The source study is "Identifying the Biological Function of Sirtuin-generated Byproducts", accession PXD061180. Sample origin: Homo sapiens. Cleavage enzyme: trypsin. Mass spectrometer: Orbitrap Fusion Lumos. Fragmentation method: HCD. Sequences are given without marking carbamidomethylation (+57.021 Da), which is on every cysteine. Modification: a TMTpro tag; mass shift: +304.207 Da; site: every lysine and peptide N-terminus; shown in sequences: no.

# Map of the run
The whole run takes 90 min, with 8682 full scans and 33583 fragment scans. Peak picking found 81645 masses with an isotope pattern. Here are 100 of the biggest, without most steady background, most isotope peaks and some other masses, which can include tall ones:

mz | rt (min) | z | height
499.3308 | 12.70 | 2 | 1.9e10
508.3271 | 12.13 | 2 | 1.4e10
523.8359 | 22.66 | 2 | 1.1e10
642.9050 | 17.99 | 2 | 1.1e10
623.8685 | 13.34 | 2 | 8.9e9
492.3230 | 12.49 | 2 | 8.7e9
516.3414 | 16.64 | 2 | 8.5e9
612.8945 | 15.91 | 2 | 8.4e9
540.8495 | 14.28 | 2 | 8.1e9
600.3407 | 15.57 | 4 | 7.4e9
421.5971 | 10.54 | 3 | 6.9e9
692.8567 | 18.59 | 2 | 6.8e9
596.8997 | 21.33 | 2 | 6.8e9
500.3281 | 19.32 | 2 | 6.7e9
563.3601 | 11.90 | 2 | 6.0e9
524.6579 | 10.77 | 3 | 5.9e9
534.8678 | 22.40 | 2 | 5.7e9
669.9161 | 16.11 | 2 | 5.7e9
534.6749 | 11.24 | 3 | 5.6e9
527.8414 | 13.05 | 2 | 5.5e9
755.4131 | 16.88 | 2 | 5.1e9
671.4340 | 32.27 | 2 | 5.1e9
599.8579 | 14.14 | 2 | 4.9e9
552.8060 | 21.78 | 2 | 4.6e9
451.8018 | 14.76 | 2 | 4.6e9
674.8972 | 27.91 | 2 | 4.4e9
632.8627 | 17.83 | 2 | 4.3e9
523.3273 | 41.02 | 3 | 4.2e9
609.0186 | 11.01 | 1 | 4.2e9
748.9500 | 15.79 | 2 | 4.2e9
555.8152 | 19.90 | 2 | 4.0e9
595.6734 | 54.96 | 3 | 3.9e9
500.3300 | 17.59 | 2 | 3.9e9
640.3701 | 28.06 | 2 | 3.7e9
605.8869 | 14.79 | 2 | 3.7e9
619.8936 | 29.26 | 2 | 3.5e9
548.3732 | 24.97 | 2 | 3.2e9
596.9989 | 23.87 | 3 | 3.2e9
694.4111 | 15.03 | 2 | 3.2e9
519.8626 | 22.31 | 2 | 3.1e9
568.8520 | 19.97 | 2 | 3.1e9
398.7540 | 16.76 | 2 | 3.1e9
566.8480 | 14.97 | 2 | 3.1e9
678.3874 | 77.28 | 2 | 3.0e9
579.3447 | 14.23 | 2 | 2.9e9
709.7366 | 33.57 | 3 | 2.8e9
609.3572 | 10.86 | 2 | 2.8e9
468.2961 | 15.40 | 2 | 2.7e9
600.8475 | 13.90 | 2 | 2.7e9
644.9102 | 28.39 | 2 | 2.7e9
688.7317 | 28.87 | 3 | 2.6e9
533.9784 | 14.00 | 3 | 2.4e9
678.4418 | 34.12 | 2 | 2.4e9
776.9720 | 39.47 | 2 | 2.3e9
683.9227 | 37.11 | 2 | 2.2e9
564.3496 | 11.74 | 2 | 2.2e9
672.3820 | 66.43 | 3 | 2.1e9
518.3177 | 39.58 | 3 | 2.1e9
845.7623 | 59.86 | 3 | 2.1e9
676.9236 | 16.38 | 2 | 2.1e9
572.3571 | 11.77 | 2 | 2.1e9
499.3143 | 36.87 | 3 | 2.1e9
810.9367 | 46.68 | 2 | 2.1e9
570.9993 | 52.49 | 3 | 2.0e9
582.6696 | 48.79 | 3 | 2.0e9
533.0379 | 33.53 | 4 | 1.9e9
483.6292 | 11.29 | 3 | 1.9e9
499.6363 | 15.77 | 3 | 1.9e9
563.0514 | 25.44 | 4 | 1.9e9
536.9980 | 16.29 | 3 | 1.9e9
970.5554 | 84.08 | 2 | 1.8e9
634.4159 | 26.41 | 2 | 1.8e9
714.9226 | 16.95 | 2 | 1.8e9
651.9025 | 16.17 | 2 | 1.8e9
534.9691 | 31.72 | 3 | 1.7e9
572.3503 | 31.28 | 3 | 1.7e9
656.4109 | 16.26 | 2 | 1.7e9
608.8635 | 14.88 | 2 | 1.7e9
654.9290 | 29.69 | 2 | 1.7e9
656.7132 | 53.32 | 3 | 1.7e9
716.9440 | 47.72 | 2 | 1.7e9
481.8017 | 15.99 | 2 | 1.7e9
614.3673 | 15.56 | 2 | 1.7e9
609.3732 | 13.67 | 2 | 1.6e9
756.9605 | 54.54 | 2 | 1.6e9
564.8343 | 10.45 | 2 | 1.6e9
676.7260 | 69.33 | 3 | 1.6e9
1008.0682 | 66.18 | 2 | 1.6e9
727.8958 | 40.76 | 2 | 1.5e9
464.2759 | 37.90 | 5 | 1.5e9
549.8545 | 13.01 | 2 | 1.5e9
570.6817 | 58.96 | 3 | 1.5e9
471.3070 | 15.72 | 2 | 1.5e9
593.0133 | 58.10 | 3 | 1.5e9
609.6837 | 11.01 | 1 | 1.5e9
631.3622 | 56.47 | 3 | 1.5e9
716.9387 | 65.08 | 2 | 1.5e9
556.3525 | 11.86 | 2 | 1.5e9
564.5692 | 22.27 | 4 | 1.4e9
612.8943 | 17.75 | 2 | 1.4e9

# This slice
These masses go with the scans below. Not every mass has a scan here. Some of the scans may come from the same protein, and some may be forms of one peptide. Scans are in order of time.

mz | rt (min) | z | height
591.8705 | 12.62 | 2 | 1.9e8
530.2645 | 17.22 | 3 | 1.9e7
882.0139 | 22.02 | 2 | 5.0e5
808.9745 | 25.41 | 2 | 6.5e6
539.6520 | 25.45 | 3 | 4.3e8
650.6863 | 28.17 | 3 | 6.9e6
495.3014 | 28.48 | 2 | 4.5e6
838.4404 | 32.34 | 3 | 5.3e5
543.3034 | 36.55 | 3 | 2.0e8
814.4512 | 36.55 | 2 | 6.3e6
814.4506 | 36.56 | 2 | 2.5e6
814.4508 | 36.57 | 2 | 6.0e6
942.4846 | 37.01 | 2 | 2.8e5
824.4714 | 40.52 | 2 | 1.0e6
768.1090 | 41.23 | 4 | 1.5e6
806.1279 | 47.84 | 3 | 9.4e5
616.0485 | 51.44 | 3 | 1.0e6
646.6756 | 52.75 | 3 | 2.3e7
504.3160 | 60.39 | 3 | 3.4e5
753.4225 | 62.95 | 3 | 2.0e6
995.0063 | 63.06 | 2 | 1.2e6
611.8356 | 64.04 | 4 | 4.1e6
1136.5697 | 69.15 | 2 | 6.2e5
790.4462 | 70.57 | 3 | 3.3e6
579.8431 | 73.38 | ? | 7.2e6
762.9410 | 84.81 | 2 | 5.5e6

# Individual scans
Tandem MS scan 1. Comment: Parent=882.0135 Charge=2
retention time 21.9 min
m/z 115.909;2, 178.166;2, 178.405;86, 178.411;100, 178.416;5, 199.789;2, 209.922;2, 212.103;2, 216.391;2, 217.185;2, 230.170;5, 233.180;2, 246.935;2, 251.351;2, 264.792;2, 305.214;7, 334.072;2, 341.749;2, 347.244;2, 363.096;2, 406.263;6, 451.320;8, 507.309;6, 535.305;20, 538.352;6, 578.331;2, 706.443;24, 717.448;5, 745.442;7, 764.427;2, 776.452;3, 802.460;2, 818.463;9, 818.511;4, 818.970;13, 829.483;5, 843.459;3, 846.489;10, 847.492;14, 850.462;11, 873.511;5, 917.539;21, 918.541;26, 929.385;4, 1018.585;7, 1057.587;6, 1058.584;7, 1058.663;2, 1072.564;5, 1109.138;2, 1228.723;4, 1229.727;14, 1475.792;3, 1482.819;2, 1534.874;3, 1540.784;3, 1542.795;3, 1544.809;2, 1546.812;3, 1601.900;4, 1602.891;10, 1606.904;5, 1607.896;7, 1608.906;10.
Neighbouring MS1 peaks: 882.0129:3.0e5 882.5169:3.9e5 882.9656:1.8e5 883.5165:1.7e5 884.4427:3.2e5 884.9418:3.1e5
Identified fragments: {"451.320": "y1", "538.352": "y2", "706.443": "y4", "917.539": "y6", "1018.585": "y7", "1228.723": "y9", "406.263": "b1", "535.305": "b2", "745.442": "b4", "846.489": "b5", "1057.587": "b7", "507.309": "a2", "717.448": "a4", "305.214": "whole tag", "1058.584": "b7 isotope"}
Proposed sequence: TEPLTPNPASK (0.99)
Source protein: Chromodomain-helicase-DNA-binding protein 9 (CHD9, Q3L8U1)

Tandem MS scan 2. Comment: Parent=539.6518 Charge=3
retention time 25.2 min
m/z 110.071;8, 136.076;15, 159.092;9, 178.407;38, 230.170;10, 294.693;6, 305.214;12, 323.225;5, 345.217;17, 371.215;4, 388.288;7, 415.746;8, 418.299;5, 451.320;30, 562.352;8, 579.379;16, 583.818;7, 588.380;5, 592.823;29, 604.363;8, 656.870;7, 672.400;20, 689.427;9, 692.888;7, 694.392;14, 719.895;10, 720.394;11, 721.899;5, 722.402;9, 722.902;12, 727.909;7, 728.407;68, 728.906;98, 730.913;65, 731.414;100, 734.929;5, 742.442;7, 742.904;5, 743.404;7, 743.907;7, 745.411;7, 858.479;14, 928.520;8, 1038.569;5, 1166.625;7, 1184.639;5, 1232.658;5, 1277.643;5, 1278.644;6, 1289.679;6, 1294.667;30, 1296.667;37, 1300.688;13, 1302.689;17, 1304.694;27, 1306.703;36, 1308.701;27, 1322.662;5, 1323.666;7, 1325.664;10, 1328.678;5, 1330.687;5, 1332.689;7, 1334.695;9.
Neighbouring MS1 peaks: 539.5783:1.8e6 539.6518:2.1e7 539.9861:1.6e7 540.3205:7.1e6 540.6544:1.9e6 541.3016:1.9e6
Identified fragments: {"451.320": "y1", "579.379": "y2", "742.442": "y3", "928.520": "y4", "418.299": "b1", "689.427": "b3", "345.217": "b3 2+", "1038.569": "b5", "1166.625": "b6", "583.818": "b6 2+", "562.352": "y2-NH3", "672.400": "b3-NH3", "858.479": "b4-NH3", "136.076": "immonium Y", "159.092": "immonium W", "305.214": "whole tag"}
Proposed sequence: IRDWYQK (0.99)
Source protein: Keratin, type I cytoskeletal 19 (KRT19, P08727) (or a close relative)

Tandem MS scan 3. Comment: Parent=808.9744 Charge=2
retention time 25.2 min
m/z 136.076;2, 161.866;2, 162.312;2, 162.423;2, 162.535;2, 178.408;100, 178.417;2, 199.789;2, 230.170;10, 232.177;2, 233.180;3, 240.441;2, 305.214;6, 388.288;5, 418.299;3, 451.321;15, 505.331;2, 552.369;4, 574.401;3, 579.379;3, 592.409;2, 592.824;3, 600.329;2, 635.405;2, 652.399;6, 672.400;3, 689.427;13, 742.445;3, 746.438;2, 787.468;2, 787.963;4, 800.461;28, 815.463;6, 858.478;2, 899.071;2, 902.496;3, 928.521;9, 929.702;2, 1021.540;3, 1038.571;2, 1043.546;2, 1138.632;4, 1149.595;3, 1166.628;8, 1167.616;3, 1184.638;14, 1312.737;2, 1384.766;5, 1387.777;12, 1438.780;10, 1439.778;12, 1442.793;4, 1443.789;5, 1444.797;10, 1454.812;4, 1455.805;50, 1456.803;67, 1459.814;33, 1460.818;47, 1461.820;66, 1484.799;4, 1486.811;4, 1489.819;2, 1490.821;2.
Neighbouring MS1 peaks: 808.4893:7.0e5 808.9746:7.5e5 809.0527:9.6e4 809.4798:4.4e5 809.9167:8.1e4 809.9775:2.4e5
The same neutral mass as scan 2, at another charge and at about the same time. Recurring here: that scan's b1, b3, b5, b6, y1, y2, y3 and y4.
Identified fragments: {"451.321": "y1", "579.379": "y2", "742.445": "y3", "928.521": "y4", "1043.546": "y5", "600.329": "y6 2+", "418.299": "b1", "574.401": "b2", "689.427": "b3", "1038.571": "b5", "1166.628": "b6", "672.400": "b3-NH3", "858.478": "b4-NH3", "1021.540": "b5-NH3", "1149.595": "b6-NH3", "1138.632": "a6", "800.461": "prec-NH3 2+", "136.076": "immonium Y", "305.214": "whole tag"}
Proposed sequence: IRDWYQK (0.99)
Source protein: Keratin, type I cytoskeletal 19 (KRT19, P08727) (or a close relative)

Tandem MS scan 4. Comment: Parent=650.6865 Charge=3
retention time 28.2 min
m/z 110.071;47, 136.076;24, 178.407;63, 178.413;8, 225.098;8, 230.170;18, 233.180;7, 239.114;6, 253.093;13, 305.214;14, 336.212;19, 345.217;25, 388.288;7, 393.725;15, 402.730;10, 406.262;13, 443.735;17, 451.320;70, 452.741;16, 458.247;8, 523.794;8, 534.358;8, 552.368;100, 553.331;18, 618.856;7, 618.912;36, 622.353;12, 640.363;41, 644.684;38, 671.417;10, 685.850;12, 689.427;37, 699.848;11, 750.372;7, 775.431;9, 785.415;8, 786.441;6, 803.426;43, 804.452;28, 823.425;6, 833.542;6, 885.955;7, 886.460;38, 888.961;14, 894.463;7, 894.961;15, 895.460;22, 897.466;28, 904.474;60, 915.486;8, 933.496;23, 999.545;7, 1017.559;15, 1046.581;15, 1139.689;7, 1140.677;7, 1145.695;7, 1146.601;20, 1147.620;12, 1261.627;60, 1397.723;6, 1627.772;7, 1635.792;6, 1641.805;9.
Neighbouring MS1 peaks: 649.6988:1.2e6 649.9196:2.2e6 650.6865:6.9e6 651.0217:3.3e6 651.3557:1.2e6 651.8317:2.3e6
Identified fragments: {"451.320": "y1", "552.368": "y2", "689.427": "y3", "345.217": "y3 2+", "804.452": "y4", "402.730": "y4 2+", "933.496": "y5", "1046.581": "y6", "523.794": "y6 2+", "1147.620": "y7", "1397.723": "y9", "406.262": "b1", "553.331": "b2", "640.363": "b3", "803.426": "b4", "904.474": "b5", "1017.559": "b6", "1146.601": "b7", "1261.627": "b8", "699.848": "b9 2+", "750.372": "b10 2+", "534.358": "y2-H2O", "671.417": "y3-H2O", "336.212": "y3-H2O 2+", "786.441": "y4-H2O", "393.725": "y4-H2O 2+", "915.486": "y5-H2O", "458.247": "y5-H2O 2+", "622.353": "b3-H2O", "785.415": "b4-H2O", "886.460": "b5-H2O", "999.545": "b6-H2O", "775.431": "a4", "644.684": "prec-H2O 3+", "225.098": "int DH-CO", "239.114": "int HT", "253.093": "int DH", "110.071": "immonium H", "136.076": "immonium Y", "305.214": "whole tag"}
Proposed sequence: TFSYTLEDHTK (0.99)
Source protein: Kelch-like ECH-associated protein 1 (KEAP1, Q14145)

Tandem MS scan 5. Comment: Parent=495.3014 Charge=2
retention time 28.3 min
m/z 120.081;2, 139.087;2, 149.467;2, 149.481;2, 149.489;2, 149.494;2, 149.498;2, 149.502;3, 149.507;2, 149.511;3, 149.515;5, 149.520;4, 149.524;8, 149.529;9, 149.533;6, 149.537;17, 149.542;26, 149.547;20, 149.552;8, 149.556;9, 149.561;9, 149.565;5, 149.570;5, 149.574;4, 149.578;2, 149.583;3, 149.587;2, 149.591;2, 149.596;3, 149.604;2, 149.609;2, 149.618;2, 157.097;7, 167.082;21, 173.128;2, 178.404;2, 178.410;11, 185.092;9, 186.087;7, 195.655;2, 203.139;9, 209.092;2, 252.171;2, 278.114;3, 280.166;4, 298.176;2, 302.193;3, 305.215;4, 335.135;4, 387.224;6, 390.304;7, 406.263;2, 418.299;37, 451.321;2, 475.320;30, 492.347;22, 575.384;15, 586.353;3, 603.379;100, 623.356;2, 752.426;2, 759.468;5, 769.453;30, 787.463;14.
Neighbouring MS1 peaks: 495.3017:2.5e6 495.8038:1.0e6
Identified fragments: {"203.139": "y2", "387.224": "y4", "418.299": "b1", "475.320": "b2", "603.379": "b3", "787.463": "b5", "586.353": "b3-NH3", "769.453": "b5-H2O", "390.304": "a1", "575.384": "a3", "759.468": "a5", "157.097": "int PS-CO", "167.082": "int PS-H2O", "185.092": "int PS", "186.087": "int GQ", "280.166": "int PSI-H2O", "298.176": "int PSI", "305.215": "whole tag"}
Proposed sequence: IGQPSIA (0.65)
Source protein: N-alpha-acetyltransferase 15, NatA auxiliary subunit (NAA15, Q9BXJ9), if the peptide is right

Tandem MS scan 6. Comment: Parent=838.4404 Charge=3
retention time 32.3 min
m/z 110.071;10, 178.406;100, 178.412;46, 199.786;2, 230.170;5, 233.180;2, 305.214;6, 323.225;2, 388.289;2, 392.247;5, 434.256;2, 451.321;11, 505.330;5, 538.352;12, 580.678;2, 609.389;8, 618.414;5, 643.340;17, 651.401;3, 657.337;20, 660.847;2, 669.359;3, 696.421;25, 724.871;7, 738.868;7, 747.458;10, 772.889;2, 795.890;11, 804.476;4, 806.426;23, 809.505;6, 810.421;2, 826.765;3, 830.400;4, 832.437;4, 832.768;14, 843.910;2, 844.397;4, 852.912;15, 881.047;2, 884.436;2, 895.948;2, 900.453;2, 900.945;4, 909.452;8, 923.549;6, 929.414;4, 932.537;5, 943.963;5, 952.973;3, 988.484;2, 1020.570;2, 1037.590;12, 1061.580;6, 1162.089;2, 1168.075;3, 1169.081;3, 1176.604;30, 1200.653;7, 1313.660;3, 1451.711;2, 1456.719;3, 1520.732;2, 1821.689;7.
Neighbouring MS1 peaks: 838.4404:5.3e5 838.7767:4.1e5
Identified fragments: {"451.321": "y1", "538.352": "y2", "609.389": "y3", "696.421": "y4", "809.505": "y5", "923.549": "y6", "1037.590": "y7", "1200.653": "y8", "669.359": "y9 2+", "392.247": "b1", "505.330": "b2", "618.414": "b3", "747.458": "b4", "804.476": "b5", "932.537": "b6", "1061.580": "b7", "1176.604": "b8", "1313.660": "b9", "657.337": "b9 2+", "738.868": "b10 2+", "795.890": "b11 2+", "852.912": "b12 2+", "909.452": "b13 2+", "952.973": "b14 2+", "988.484": "b15 2+", "1020.570": "y7-NH3", "660.847": "y9-NH3 2+", "843.910": "b12-H2O 2+", "844.397": "b12-NH3 2+", "900.453": "b13-H2O 2+", "900.945": "b13-NH3 2+", "943.963": "b14-H2O 2+", "832.437": "prec-H2O 3+", "832.768": "prec-NH3 3+", "110.071": "immonium H", "305.214": "whole tag"}
Proposed sequence: SLLEGQEDHYNNLSASK (0.99)
Source protein: Keratin, type I cytoskeletal 19 (KRT19, P08727) (or a close relative)

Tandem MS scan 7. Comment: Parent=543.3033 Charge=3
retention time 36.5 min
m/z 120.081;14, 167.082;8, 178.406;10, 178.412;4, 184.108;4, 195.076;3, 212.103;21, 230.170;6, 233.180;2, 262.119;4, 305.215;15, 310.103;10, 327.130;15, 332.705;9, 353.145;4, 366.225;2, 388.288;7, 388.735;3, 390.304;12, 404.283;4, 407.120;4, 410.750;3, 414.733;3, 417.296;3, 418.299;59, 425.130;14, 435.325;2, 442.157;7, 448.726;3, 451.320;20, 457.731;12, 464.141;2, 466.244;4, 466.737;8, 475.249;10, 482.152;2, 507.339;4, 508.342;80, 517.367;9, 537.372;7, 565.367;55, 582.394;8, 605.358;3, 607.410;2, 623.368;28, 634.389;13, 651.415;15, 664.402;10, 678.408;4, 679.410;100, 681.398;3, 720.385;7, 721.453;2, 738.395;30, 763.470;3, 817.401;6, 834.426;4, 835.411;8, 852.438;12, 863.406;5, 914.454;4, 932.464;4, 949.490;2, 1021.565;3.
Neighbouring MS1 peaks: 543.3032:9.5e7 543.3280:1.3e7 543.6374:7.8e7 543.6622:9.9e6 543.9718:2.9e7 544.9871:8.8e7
Identified fragments: {"451.320": "y1", "508.342": "y2", "623.368": "y3", "738.395": "y4", "852.438": "y5", "949.490": "y6", "475.249": "y6 2+", "418.299": "b1", "565.367": "b2", "679.410": "b3", "605.358": "y3-H2O", "720.385": "y4-H2O", "834.426": "y5-H2O", "835.411": "y5-NH3", "932.464": "y6-NH3", "466.244": "y6-H2O 2+", "466.737": "y6-NH3 2+", "390.304": "a1", "537.372": "a2", "651.415": "a3", "184.108": "int NP-CO", "212.103": "int NP", "262.119": "int FN", "327.130": "int PND", "442.157": "int PNDD", "120.081": "immonium F", "305.215": "whole tag"}
Proposed sequence: LFNPNDDGK (0.99)
Source protein: N-alpha-acetyltransferase 15, NatA auxiliary subunit (NAA15, Q9BXJ9)
Another precursor seems to contribute: VIM[Oxidation]VGSGGVGK [z=3] - b2 517.367, y3 607.410, b3 664.402, y5 721.453, b4 763.470, b8 1021.565

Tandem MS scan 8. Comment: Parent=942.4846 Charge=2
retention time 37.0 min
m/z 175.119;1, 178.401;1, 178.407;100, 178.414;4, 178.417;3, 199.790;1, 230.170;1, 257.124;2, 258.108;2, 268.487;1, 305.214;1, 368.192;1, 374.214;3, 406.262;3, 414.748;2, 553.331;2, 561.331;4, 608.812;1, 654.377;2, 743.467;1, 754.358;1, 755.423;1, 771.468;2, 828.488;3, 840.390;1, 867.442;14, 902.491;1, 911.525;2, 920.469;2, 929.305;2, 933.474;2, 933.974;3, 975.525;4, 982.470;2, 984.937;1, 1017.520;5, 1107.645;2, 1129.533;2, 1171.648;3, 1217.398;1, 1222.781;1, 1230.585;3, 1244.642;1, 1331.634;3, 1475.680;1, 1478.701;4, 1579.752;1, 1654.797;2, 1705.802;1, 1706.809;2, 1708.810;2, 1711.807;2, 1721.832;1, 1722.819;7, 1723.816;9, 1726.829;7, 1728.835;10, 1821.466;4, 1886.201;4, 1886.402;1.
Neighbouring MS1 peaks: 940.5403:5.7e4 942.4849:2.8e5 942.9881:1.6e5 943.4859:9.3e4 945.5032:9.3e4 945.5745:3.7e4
Identified fragments: {"175.119": "y1", "374.214": "y3", "754.358": "y7", "867.442": "y8", "982.470": "y9", "1129.533": "y10", "1230.585": "y11", "1331.634": "y12", "1478.701": "y13", "406.262": "b1", "553.331": "b2", "654.377": "b3", "755.423": "b4", "902.491": "b5", "1017.520": "b6", "1244.642": "b9", "933.474": "prec-H2O 2+", "933.974": "prec-NH3 2+", "305.214": "whole tag"}
Proposed sequence: TFTTFDLGGHEQAR (0.99)
Source protein: Small COPII coat GTPase SAR1A (SAR1A, Q9NR31)

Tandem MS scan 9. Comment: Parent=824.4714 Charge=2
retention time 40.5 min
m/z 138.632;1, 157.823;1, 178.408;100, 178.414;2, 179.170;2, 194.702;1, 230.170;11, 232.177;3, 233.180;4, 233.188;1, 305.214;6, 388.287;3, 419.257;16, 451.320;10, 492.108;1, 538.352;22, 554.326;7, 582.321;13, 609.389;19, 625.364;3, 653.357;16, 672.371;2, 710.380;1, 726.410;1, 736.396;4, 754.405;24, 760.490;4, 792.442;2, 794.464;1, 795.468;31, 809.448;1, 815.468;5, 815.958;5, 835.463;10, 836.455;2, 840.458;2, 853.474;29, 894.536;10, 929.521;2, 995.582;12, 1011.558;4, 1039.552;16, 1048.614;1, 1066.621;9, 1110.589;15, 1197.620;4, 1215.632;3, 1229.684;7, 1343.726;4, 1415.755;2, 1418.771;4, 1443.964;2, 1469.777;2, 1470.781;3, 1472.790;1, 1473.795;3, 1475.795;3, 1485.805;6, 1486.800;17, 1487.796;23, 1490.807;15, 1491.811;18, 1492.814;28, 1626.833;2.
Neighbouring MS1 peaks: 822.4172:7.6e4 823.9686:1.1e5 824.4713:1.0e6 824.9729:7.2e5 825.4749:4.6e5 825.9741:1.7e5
Identified fragments: {"451.320": "y1", "538.352": "y2", "609.389": "y3", "795.468": "y4", "894.536": "y5", "995.582": "y6", "1066.621": "y7", "1229.684": "y8", "419.257": "b1", "582.321": "b2", "653.357": "b3", "754.405": "b4", "853.474": "b5", "1039.552": "b6", "1110.589": "b7", "1197.620": "b8", "1048.614": "y7-H2O", "736.396": "b4-H2O", "835.463": "b5-H2O", "836.455": "b5-NH3", "554.326": "a2", "625.364": "a3", "726.410": "a4", "1011.558": "a6", "815.468": "prec-H2O 2+", "815.958": "prec-NH3 2+", "305.214": "whole tag"}
Proposed sequence: NYATVWASK (0.99)
Source protein: ATP-dependent RNA helicase A (DHX9, Q08211)

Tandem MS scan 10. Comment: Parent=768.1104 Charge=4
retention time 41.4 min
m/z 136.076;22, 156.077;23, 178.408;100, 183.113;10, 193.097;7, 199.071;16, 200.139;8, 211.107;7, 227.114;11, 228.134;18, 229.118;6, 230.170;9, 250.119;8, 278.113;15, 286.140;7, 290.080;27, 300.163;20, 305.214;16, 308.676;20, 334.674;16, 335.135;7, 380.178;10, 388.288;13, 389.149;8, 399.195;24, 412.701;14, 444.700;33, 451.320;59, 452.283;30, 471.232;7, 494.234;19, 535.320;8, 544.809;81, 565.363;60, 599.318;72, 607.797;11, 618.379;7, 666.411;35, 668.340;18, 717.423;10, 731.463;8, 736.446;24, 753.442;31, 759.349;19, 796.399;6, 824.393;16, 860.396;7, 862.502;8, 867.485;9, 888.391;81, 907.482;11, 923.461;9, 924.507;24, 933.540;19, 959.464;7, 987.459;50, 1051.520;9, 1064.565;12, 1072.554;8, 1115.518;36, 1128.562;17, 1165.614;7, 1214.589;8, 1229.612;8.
Identified fragments: {"451.320": "y1", "565.363": "y2", "666.411": "y3", "753.442": "y4", "867.485": "y5", "924.507": "y6", "1128.562": "y8", "1229.612": "y9", "452.283": "b1", "599.318": "b2", "759.349": "b3", "888.391": "b4", "987.459": "b5", "1115.518": "b6", "1214.589": "b7", "907.482": "y6-NH3", "1064.565": "y8-CH4SO", "1165.614": "y9-CH4SO", "535.320": "b2-CH4SO", "824.393": "b4-CH4SO", "923.461": "b5-CH4SO", "1051.520": "b6-CH4SO", "860.396": "a4", "959.464": "a5", "200.139": "int VQ-CO", "211.107": "int EV-H2O", "228.134": "int VQ", "229.118": "int EV", "250.119": "int YN-CO", "278.113": "int YN", "286.140": "int VEG", "290.080": "int CE", "335.135": "int GYN", "389.149": "int CEV", "136.076": "immonium Y", "305.214": "whole tag"}
Proposed sequence: FM[Oxidation]CEVQVEGYNYTGM[Oxidation]GNSTNK (0.99)
Source protein: ATP-dependent RNA helicase A (DHX9, Q08211)

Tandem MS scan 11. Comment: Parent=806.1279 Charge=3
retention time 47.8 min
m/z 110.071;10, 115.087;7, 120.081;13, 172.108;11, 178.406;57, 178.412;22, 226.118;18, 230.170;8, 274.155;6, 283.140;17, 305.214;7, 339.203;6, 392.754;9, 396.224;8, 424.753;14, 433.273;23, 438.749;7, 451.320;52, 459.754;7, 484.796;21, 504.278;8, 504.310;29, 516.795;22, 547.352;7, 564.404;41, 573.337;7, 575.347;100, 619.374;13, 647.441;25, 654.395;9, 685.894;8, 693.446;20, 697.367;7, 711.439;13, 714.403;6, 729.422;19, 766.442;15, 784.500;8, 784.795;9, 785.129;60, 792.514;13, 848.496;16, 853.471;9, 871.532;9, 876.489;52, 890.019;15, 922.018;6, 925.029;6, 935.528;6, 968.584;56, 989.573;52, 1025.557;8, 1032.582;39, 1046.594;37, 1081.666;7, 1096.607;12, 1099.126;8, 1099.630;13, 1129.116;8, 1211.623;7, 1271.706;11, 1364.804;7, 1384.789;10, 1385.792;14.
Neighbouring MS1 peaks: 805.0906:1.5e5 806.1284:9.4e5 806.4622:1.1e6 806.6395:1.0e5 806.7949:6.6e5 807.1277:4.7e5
Identified fragments: {"451.320": "y1", "564.404": "y2", "711.439": "y3", "848.496": "y4", "424.753": "y4 2+", "935.528": "y5", "1032.582": "y6", "516.795": "y6 2+", "573.337": "y7 2+", "685.894": "y9 2+", "714.403": "y10 2+", "433.273": "b1", "504.310": "b2", "575.347": "b3", "729.422": "b5", "876.489": "b6", "989.573": "b7", "1046.594": "b8", "1271.706": "b10", "1384.789": "b11", "853.471": "b14 2+", "647.441": "y3-CH4SO", "784.500": "y4-CH4SO", "392.754": "y4-CH4SO 2+", "871.532": "y5-CH4SO", "459.754": "y5-NH3 2+", "968.584": "y6-CH4SO", "484.796": "y6-CH4SO 2+", "1081.666": "y7-CH4SO", "654.395": "b4-H2O", "547.352": "a3", "784.795": "prec-CH4SO 3+", "226.118": "int PQ", "283.140": "int GPQ", "339.203": "int PQL", "396.224": "int IGPQ", "110.071": "immonium H", "120.081": "immonium F", "305.214": "whole tag", "1385.792": "b11 isotope"}
Proposed sequence: QAAPGFIGPQLPSHM[Oxidation]IK (0.99)
Source protein: Ubiquitin carboxyl-terminal hydrolase 42 (USP42, Q9H9J4)

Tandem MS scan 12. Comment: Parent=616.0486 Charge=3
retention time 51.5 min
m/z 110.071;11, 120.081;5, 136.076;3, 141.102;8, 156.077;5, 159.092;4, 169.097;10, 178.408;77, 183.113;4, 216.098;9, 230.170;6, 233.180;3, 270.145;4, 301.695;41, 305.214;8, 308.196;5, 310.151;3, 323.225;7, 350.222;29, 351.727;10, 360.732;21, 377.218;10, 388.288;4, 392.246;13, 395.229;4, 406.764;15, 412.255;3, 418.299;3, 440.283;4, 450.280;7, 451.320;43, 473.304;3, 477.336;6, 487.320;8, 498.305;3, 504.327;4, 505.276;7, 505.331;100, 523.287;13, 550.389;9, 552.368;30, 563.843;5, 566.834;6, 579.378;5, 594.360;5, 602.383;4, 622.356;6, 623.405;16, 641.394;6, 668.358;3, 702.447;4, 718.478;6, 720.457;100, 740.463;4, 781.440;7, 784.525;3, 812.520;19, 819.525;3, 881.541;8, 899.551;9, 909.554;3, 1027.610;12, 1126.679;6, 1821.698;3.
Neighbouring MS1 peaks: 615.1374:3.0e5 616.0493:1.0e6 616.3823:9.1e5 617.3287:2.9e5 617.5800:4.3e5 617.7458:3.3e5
Identified fragments: {"451.320": "y1", "552.368": "y2", "623.405": "y3", "720.457": "y4", "360.732": "y4 2+", "819.525": "y5", "392.246": "b1", "505.331": "b2", "602.383": "b3", "812.520": "b5", "899.551": "b6", "1027.610": "b7", "1126.679": "b8", "702.447": "y4-H2O", "351.727": "y4-H2O 2+", "487.320": "b2-H2O", "881.541": "b6-H2O", "477.336": "a2", "784.525": "a5", "141.102": "int PA-CO", "169.097": "int PA", "216.098": "int SQ", "270.145": "int PAT", "308.196": "int IPP", "395.229": "int PPLS", "523.287": "int PPLSQ", "622.356": "int PPLSQV", "305.214": "whole tag"}
Proposed sequence: SIPPLSQVPATK (0.99)
Source protein: La-related protein 4B (LARP4B, Q92615)

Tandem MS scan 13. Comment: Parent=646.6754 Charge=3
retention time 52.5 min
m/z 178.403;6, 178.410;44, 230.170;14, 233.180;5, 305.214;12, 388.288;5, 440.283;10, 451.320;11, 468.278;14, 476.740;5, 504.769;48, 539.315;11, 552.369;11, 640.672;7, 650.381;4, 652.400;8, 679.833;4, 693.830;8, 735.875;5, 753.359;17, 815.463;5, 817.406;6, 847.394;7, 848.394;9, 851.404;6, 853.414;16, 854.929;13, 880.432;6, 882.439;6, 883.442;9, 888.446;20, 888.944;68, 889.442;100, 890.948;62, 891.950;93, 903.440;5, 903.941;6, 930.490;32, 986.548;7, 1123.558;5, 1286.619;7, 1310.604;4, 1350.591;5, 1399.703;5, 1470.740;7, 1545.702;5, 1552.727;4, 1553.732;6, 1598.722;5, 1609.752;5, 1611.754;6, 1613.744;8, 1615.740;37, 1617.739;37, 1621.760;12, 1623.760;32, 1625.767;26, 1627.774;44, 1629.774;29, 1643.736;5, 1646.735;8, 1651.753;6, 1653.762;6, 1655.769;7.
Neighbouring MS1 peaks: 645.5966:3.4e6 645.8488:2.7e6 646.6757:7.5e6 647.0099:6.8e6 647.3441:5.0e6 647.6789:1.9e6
Identified fragments: {"451.320": "y1", "552.369": "y2", "504.769": "y6 2+", "1123.558": "y7", "1286.619": "y8", "1399.703": "y9", "1470.740": "y10", "735.875": "y10 2+", "468.278": "b1", "539.315": "b2", "652.400": "b3", "815.463": "b4", "930.490": "b5", "440.283": "a1", "640.672": "prec-H2O 3+", "305.214": "whole tag"}
Proposed sequence: YALYDASFETK and a sodium ion in place of a proton (+21.982 Da), position not fixed by the fragments (0.90)
Source protein: Destrin (DSTN, P60981)

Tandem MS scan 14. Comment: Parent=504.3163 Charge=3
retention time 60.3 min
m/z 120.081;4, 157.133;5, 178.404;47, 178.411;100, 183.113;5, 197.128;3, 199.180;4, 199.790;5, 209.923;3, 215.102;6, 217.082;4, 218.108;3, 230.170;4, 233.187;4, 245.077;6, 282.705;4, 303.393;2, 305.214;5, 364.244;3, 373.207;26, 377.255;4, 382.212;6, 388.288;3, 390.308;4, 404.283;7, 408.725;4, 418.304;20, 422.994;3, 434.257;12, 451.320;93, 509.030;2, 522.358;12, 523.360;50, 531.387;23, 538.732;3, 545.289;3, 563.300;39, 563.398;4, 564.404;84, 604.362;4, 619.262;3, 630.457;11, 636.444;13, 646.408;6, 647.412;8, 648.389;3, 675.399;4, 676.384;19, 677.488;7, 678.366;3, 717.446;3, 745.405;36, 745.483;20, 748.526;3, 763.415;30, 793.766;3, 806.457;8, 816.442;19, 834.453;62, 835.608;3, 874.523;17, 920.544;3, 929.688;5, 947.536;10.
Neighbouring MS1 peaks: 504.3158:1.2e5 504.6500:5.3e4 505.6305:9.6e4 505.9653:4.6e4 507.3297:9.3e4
Identified fragments: {"451.320": "y1", "564.404": "y2", "282.705": "y2 2+", "677.488": "y3", "748.526": "y4", "434.257": "b1", "563.300": "b2", "676.384": "b3", "763.415": "b4", "834.453": "b5", "947.536": "b6", "545.289": "b2-H2O", "745.405": "b4-H2O", "816.442": "b5-H2O", "648.389": "a3", "806.457": "a5", "305.214": "whole tag"}
Proposed sequence: EELSAILK (0.99)
Source protein: Chromodomain-helicase-DNA-binding protein 1 (CHD1, O14646)

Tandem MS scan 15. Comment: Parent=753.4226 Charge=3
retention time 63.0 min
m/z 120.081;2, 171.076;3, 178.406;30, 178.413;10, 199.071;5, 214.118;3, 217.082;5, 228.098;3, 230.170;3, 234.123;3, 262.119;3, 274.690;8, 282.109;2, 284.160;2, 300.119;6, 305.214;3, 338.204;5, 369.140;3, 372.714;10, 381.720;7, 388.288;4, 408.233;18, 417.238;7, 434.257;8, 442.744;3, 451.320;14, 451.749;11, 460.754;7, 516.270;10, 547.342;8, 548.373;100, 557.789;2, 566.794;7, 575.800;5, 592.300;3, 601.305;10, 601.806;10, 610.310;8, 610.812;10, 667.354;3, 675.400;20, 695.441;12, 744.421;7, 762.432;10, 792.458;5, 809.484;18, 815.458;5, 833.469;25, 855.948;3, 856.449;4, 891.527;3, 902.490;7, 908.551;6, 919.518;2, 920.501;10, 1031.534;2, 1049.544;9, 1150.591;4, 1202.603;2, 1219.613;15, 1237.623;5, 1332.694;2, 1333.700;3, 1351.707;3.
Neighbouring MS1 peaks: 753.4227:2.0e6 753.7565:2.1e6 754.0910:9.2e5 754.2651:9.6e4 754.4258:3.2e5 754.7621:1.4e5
Identified fragments: {"451.320": "y1", "548.373": "y2", "274.690": "y2 2+", "695.441": "y3", "809.484": "y4", "908.551": "y5", "434.257": "b1", "547.342": "b2", "675.400": "b3", "762.432": "b4", "833.469": "b5", "920.501": "b6", "1049.544": "b7", "1150.591": "b8", "1237.623": "b9", "792.458": "y4-NH3", "891.527": "y5-NH3", "744.421": "b4-H2O", "815.458": "b5-H2O", "902.490": "b6-H2O", "1031.534": "b7-H2O", "1219.613": "b9-H2O", "1332.694": "b10-H2O", "199.071": "int SE-H2O", "214.118": "int VN", "217.082": "int SE", "234.123": "int NF-CO", "262.119": "int NF", "120.081": "immonium F", "305.214": "whole tag", "1333.700": "b10-H2O isotope"}
Proposed sequence: ELQSASETSLVNFPK (0.99)
Source protein: Chromodomain-helicase-DNA-binding protein 9 (CHD9, Q3L8U1)

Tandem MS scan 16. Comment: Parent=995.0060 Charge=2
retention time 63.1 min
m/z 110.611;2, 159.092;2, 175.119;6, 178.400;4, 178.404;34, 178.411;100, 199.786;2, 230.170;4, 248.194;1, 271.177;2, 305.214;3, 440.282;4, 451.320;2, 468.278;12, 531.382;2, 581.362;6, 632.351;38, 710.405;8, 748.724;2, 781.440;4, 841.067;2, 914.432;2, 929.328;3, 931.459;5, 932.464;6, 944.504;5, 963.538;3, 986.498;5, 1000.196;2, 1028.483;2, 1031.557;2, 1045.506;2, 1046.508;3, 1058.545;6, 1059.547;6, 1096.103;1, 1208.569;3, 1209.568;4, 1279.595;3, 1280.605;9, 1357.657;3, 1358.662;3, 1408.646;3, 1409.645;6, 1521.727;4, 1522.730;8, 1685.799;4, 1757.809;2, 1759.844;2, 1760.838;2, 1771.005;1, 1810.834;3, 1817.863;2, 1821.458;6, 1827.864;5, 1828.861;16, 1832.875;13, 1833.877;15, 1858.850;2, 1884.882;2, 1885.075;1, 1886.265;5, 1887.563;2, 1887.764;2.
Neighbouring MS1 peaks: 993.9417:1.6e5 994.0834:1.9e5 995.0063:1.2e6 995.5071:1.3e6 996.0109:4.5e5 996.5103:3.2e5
Identified fragments: {"175.119": "y1", "632.351": "y5", "931.459": "y8", "1045.506": "y9", "1208.569": "y10", "1279.595": "y11", "1408.646": "y12", "1521.727": "y13", "468.278": "b1", "581.362": "b2", "710.405": "b3", "781.440": "b4", "944.504": "b5", "1058.545": "b6", "1357.657": "b9", "271.177": "y2-NH3", "914.432": "y8-NH3", "1028.483": "y9-NH3", "440.282": "a1", "986.498": "prec-NH3 2+", "159.092": "immonium W", "305.214": "whole tag", "1046.508": "y9 isotope", "1059.547": "b6 isotope", "1358.662": "b9 isotope"}
Proposed sequence: YLEAYNPSDGTWLR (0.99)
Source protein: Kelch-like ECH-associated protein 1 (KEAP1, Q14145)

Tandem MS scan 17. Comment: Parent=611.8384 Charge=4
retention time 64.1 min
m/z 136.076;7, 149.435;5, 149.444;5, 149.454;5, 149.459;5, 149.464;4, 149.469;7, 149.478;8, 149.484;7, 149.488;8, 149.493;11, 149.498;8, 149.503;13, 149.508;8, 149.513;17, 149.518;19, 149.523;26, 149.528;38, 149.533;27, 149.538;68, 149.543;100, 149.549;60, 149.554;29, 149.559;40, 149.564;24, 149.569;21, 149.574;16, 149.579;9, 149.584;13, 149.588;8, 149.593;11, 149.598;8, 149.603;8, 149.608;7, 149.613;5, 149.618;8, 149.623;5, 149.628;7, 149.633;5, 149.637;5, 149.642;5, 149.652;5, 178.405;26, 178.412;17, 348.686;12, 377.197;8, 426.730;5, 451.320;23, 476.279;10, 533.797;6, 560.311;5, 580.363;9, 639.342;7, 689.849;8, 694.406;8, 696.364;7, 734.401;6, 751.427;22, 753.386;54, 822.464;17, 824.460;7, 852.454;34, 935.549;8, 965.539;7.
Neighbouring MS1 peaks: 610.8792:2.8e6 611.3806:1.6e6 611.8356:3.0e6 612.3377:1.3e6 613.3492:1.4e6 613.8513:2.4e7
Identified fragments: {"451.320": "y1", "580.363": "y2", "694.406": "y3", "751.427": "y4", "822.464": "y5", "935.549": "y6", "476.279": "b3", "639.342": "b4", "696.364": "b5", "753.386": "b6", "852.454": "b7", "965.539": "b8", "734.401": "y4-NH3", "824.460": "a7", "136.076": "immonium Y"}
Proposed sequence: GGGYGGVLTASDGLLAGNEK (0.99)
Source protein: Keratin, type I cytoskeletal 19 (KRT19, P08727) (or a close relative)

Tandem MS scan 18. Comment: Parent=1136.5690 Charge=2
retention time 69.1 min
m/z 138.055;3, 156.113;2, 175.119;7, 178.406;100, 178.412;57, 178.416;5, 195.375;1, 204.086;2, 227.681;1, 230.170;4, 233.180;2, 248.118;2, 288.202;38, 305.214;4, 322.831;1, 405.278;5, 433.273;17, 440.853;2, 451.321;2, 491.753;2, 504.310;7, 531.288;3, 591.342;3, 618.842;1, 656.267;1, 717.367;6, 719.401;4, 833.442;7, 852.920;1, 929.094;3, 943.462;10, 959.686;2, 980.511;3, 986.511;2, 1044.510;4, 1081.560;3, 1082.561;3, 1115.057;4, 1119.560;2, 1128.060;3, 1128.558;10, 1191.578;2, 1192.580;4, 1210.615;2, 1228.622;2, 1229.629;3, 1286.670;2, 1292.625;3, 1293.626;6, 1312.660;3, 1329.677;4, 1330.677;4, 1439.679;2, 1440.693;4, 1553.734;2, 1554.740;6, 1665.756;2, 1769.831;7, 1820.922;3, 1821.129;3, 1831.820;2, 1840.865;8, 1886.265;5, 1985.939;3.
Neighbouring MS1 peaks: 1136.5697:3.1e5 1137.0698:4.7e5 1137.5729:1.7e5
Identified fragments: {"175.119": "y1", "288.202": "y2", "531.288": "y5", "717.367": "y6", "943.462": "y8", "1044.510": "y9", "1191.578": "y10", "1292.625": "y11", "1553.734": "y13", "433.273": "b1", "504.310": "b2", "591.342": "b3", "719.401": "b4", "833.442": "b5", "980.511": "b6", "1081.560": "b7", "1228.622": "b8", "1329.677": "b9", "1210.615": "b8-H2O", "405.278": "a1", "1128.060": "prec-NH3 2+", "656.267": "int PEWGAD", "305.214": "whole tag", "1082.561": "b7 isotope", "1229.629": "b8 isotope", "1330.677": "b9 isotope"}
Proposed sequence: QASQNFTFTPEWGADLR (0.99)
Source protein: Asparaginyl-tRNA synthetase (NARS2, Q96I59)

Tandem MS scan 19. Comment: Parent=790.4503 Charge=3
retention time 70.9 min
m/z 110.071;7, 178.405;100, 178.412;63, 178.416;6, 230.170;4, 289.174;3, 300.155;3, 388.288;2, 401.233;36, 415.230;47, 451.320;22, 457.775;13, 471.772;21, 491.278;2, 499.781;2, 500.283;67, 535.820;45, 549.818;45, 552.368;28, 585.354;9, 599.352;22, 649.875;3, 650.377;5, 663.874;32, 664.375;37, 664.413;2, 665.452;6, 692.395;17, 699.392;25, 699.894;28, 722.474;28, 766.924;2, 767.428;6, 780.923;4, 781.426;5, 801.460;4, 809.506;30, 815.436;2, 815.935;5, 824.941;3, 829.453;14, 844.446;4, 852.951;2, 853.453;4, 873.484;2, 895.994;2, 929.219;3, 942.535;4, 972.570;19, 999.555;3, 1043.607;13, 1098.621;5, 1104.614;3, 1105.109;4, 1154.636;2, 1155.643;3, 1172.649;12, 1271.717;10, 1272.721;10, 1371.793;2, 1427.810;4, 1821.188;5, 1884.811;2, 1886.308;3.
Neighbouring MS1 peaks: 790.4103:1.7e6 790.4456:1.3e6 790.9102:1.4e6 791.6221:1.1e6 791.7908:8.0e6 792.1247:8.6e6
Identified fragments: {"451.320": "y1", "552.368": "y2", "665.452": "y3", "722.474": "y4", "809.506": "y5", "972.570": "y6", "1043.607": "y7", "1172.649": "y8", "1271.717": "y9", "1427.810": "y11", "692.395": "b3", "829.453": "b4", "415.230": "b4 2+", "942.535": "b5", "471.772": "b5 2+", "999.555": "b6", "500.283": "b6 2+", "1098.621": "b7", "549.818": "b7 2+", "599.352": "b8 2+", "663.874": "b9 2+", "699.392": "b10 2+", "780.923": "b11 2+", "852.951": "b13 2+", "1154.636": "y8-H2O", "491.278": "b6-H2O 2+", "815.436": "b12-H2O 2+", "801.460": "a4", "300.155": "int VEA", "110.071": "immonium H", "664.375": "b9 2+ isotope", "699.894": "b10 2+ isotope", "781.426": "b11 2+ isotope", "853.453": "b13 2+ isotope", "1155.643": "y8-H2O isotope", "1272.721": "y9 isotope"}
Proposed sequence: Q[Ammonia-loss]LYHLGVVEAYSGLTK (0.70)
Source protein: ATP-dependent RNA helicase A (DHX9, Q08211), if the peptide is right

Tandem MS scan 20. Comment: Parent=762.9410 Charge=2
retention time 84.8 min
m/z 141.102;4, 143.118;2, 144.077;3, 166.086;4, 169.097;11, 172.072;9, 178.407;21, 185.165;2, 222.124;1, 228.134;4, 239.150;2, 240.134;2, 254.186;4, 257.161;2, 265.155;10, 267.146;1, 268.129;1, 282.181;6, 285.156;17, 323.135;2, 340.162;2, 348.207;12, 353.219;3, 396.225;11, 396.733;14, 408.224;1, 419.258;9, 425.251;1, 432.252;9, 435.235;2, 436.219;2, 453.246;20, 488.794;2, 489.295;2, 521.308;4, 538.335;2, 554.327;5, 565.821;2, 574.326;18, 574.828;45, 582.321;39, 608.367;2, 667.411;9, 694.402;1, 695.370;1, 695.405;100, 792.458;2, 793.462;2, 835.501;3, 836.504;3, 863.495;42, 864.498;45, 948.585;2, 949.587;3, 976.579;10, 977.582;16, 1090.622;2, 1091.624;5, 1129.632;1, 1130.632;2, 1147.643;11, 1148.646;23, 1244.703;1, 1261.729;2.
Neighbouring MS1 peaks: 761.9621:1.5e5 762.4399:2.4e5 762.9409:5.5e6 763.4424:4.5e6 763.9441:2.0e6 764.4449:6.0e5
Identified fragments: {"166.086": "y1", "265.155": "y2", "419.258": "b1", "582.321": "b2", "695.405": "b3", "792.458": "b4", "863.495": "b5", "976.579": "b6", "1090.622": "b7", "1147.643": "b8", "1129.632": "b8-H2O", "554.327": "a2", "667.411": "a3", "835.501": "a5", "948.585": "a6", "141.102": "int PA-CO", "144.077": "int NG-CO", "169.097": "int PA", "172.072": "int NG", "228.134": "int IN", "282.181": "int LPA", "285.156": "int ING", "396.225": "int PAIN", "453.246": "int PAING", "864.498": "b5 isotope"}
Proposed sequence: NYLPAINGIVF (0.99)
Source protein: Small COPII coat GTPase SAR1A (SAR1A, Q9NR31) (or a close relative)

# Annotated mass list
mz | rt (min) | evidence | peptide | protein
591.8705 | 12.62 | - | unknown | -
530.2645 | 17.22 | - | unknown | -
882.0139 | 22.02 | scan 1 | TEPLTPNPASK | CHD9
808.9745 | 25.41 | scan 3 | IRDWYQK | KRT19 (or a close relative)
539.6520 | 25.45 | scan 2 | IRDWYQK | KRT19 (or a close relative)
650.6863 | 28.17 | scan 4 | TFSYTLEDHTK | KEAP1
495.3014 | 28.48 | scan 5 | IGQPSIA (uncertain) | NAA15, if the peptide is right
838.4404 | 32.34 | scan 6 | SLLEGQEDHYNNLSASK | KRT19 (or a close relative)
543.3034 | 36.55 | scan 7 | LFNPNDDGK | NAA15
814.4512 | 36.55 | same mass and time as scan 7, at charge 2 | LFNPNDDGK | NAA15
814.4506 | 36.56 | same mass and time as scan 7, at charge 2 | LFNPNDDGK | NAA15
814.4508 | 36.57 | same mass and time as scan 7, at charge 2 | LFNPNDDGK | NAA15
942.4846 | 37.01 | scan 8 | TFTTFDLGGHEQAR | SAR1A
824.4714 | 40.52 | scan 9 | NYATVWASK | DHX9
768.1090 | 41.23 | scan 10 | FM[Oxidation]CEVQVEGYNYTGM[Oxidation]GNSTNK | DHX9
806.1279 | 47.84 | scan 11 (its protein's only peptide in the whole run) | QAAPGFIGPQLPSHM[Oxidation]IK | USP42 (rests on one peptide)
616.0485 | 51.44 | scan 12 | SIPPLSQVPATK | LARP4B
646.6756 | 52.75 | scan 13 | YALYDASFETK with a sodium ion in place of a proton (+21.982 Da); the site is not settled | DSTN
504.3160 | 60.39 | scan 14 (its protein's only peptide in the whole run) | EELSAILK | CHD1 (rests on one peptide)
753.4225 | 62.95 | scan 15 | ELQSASETSLVNFPK | CHD9
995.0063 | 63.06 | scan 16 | YLEAYNPSDGTWLR | KEAP1
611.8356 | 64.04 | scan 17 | GGGYGGVLTASDGLLAGNEK | KRT19 (or a close relative)
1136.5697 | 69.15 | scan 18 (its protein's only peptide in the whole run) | QASQNFTFTPEWGADLR | NARS2 (rests on one peptide)
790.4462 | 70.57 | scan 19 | Q[Ammonia-loss]LYHLGVVEAYSGLTK (uncertain) | DHX9, if the peptide is right
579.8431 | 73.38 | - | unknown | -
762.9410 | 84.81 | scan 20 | NYLPAINGIVF | SAR1A (or a close relative)

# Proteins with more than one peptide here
- Scans 1 and 15: 2 peptides of Chromodomain-helicase-DNA-binding protein 9 (CHD9, Q3L8U1). These scans cover residues 2109-2119 and 2388-2402 of its 2897 residues.
- Scans 2, 3, 6 and 17: 3 peptides of Keratin, type I cytoskeletal 19 (KRT19, P08727). These scans cover residues 62-81, 112-118 and 382-398 of its 400 residues.
- Scans 4 and 16: 2 peptides of Kelch-like ECH-associated protein 1 (KEAP1, Q14145). These scans cover residues 51-61 and 341-354 of its 624 residues.
- Scans 8 and 20: 2 peptides of Small COPII coat GTPase SAR1A (SAR1A, Q9NR31). These scans cover residues 70-83 and 88-98 of its 198 residues. 1 of the peptides could also come from a close relative.
- Scans 9 and 10: 2 peptides of ATP-dependent RNA helicase A (DHX9, Q08211). These scans cover residues 34-54 and 747-755 of its 1270 residues. Scan 19 may belong here too.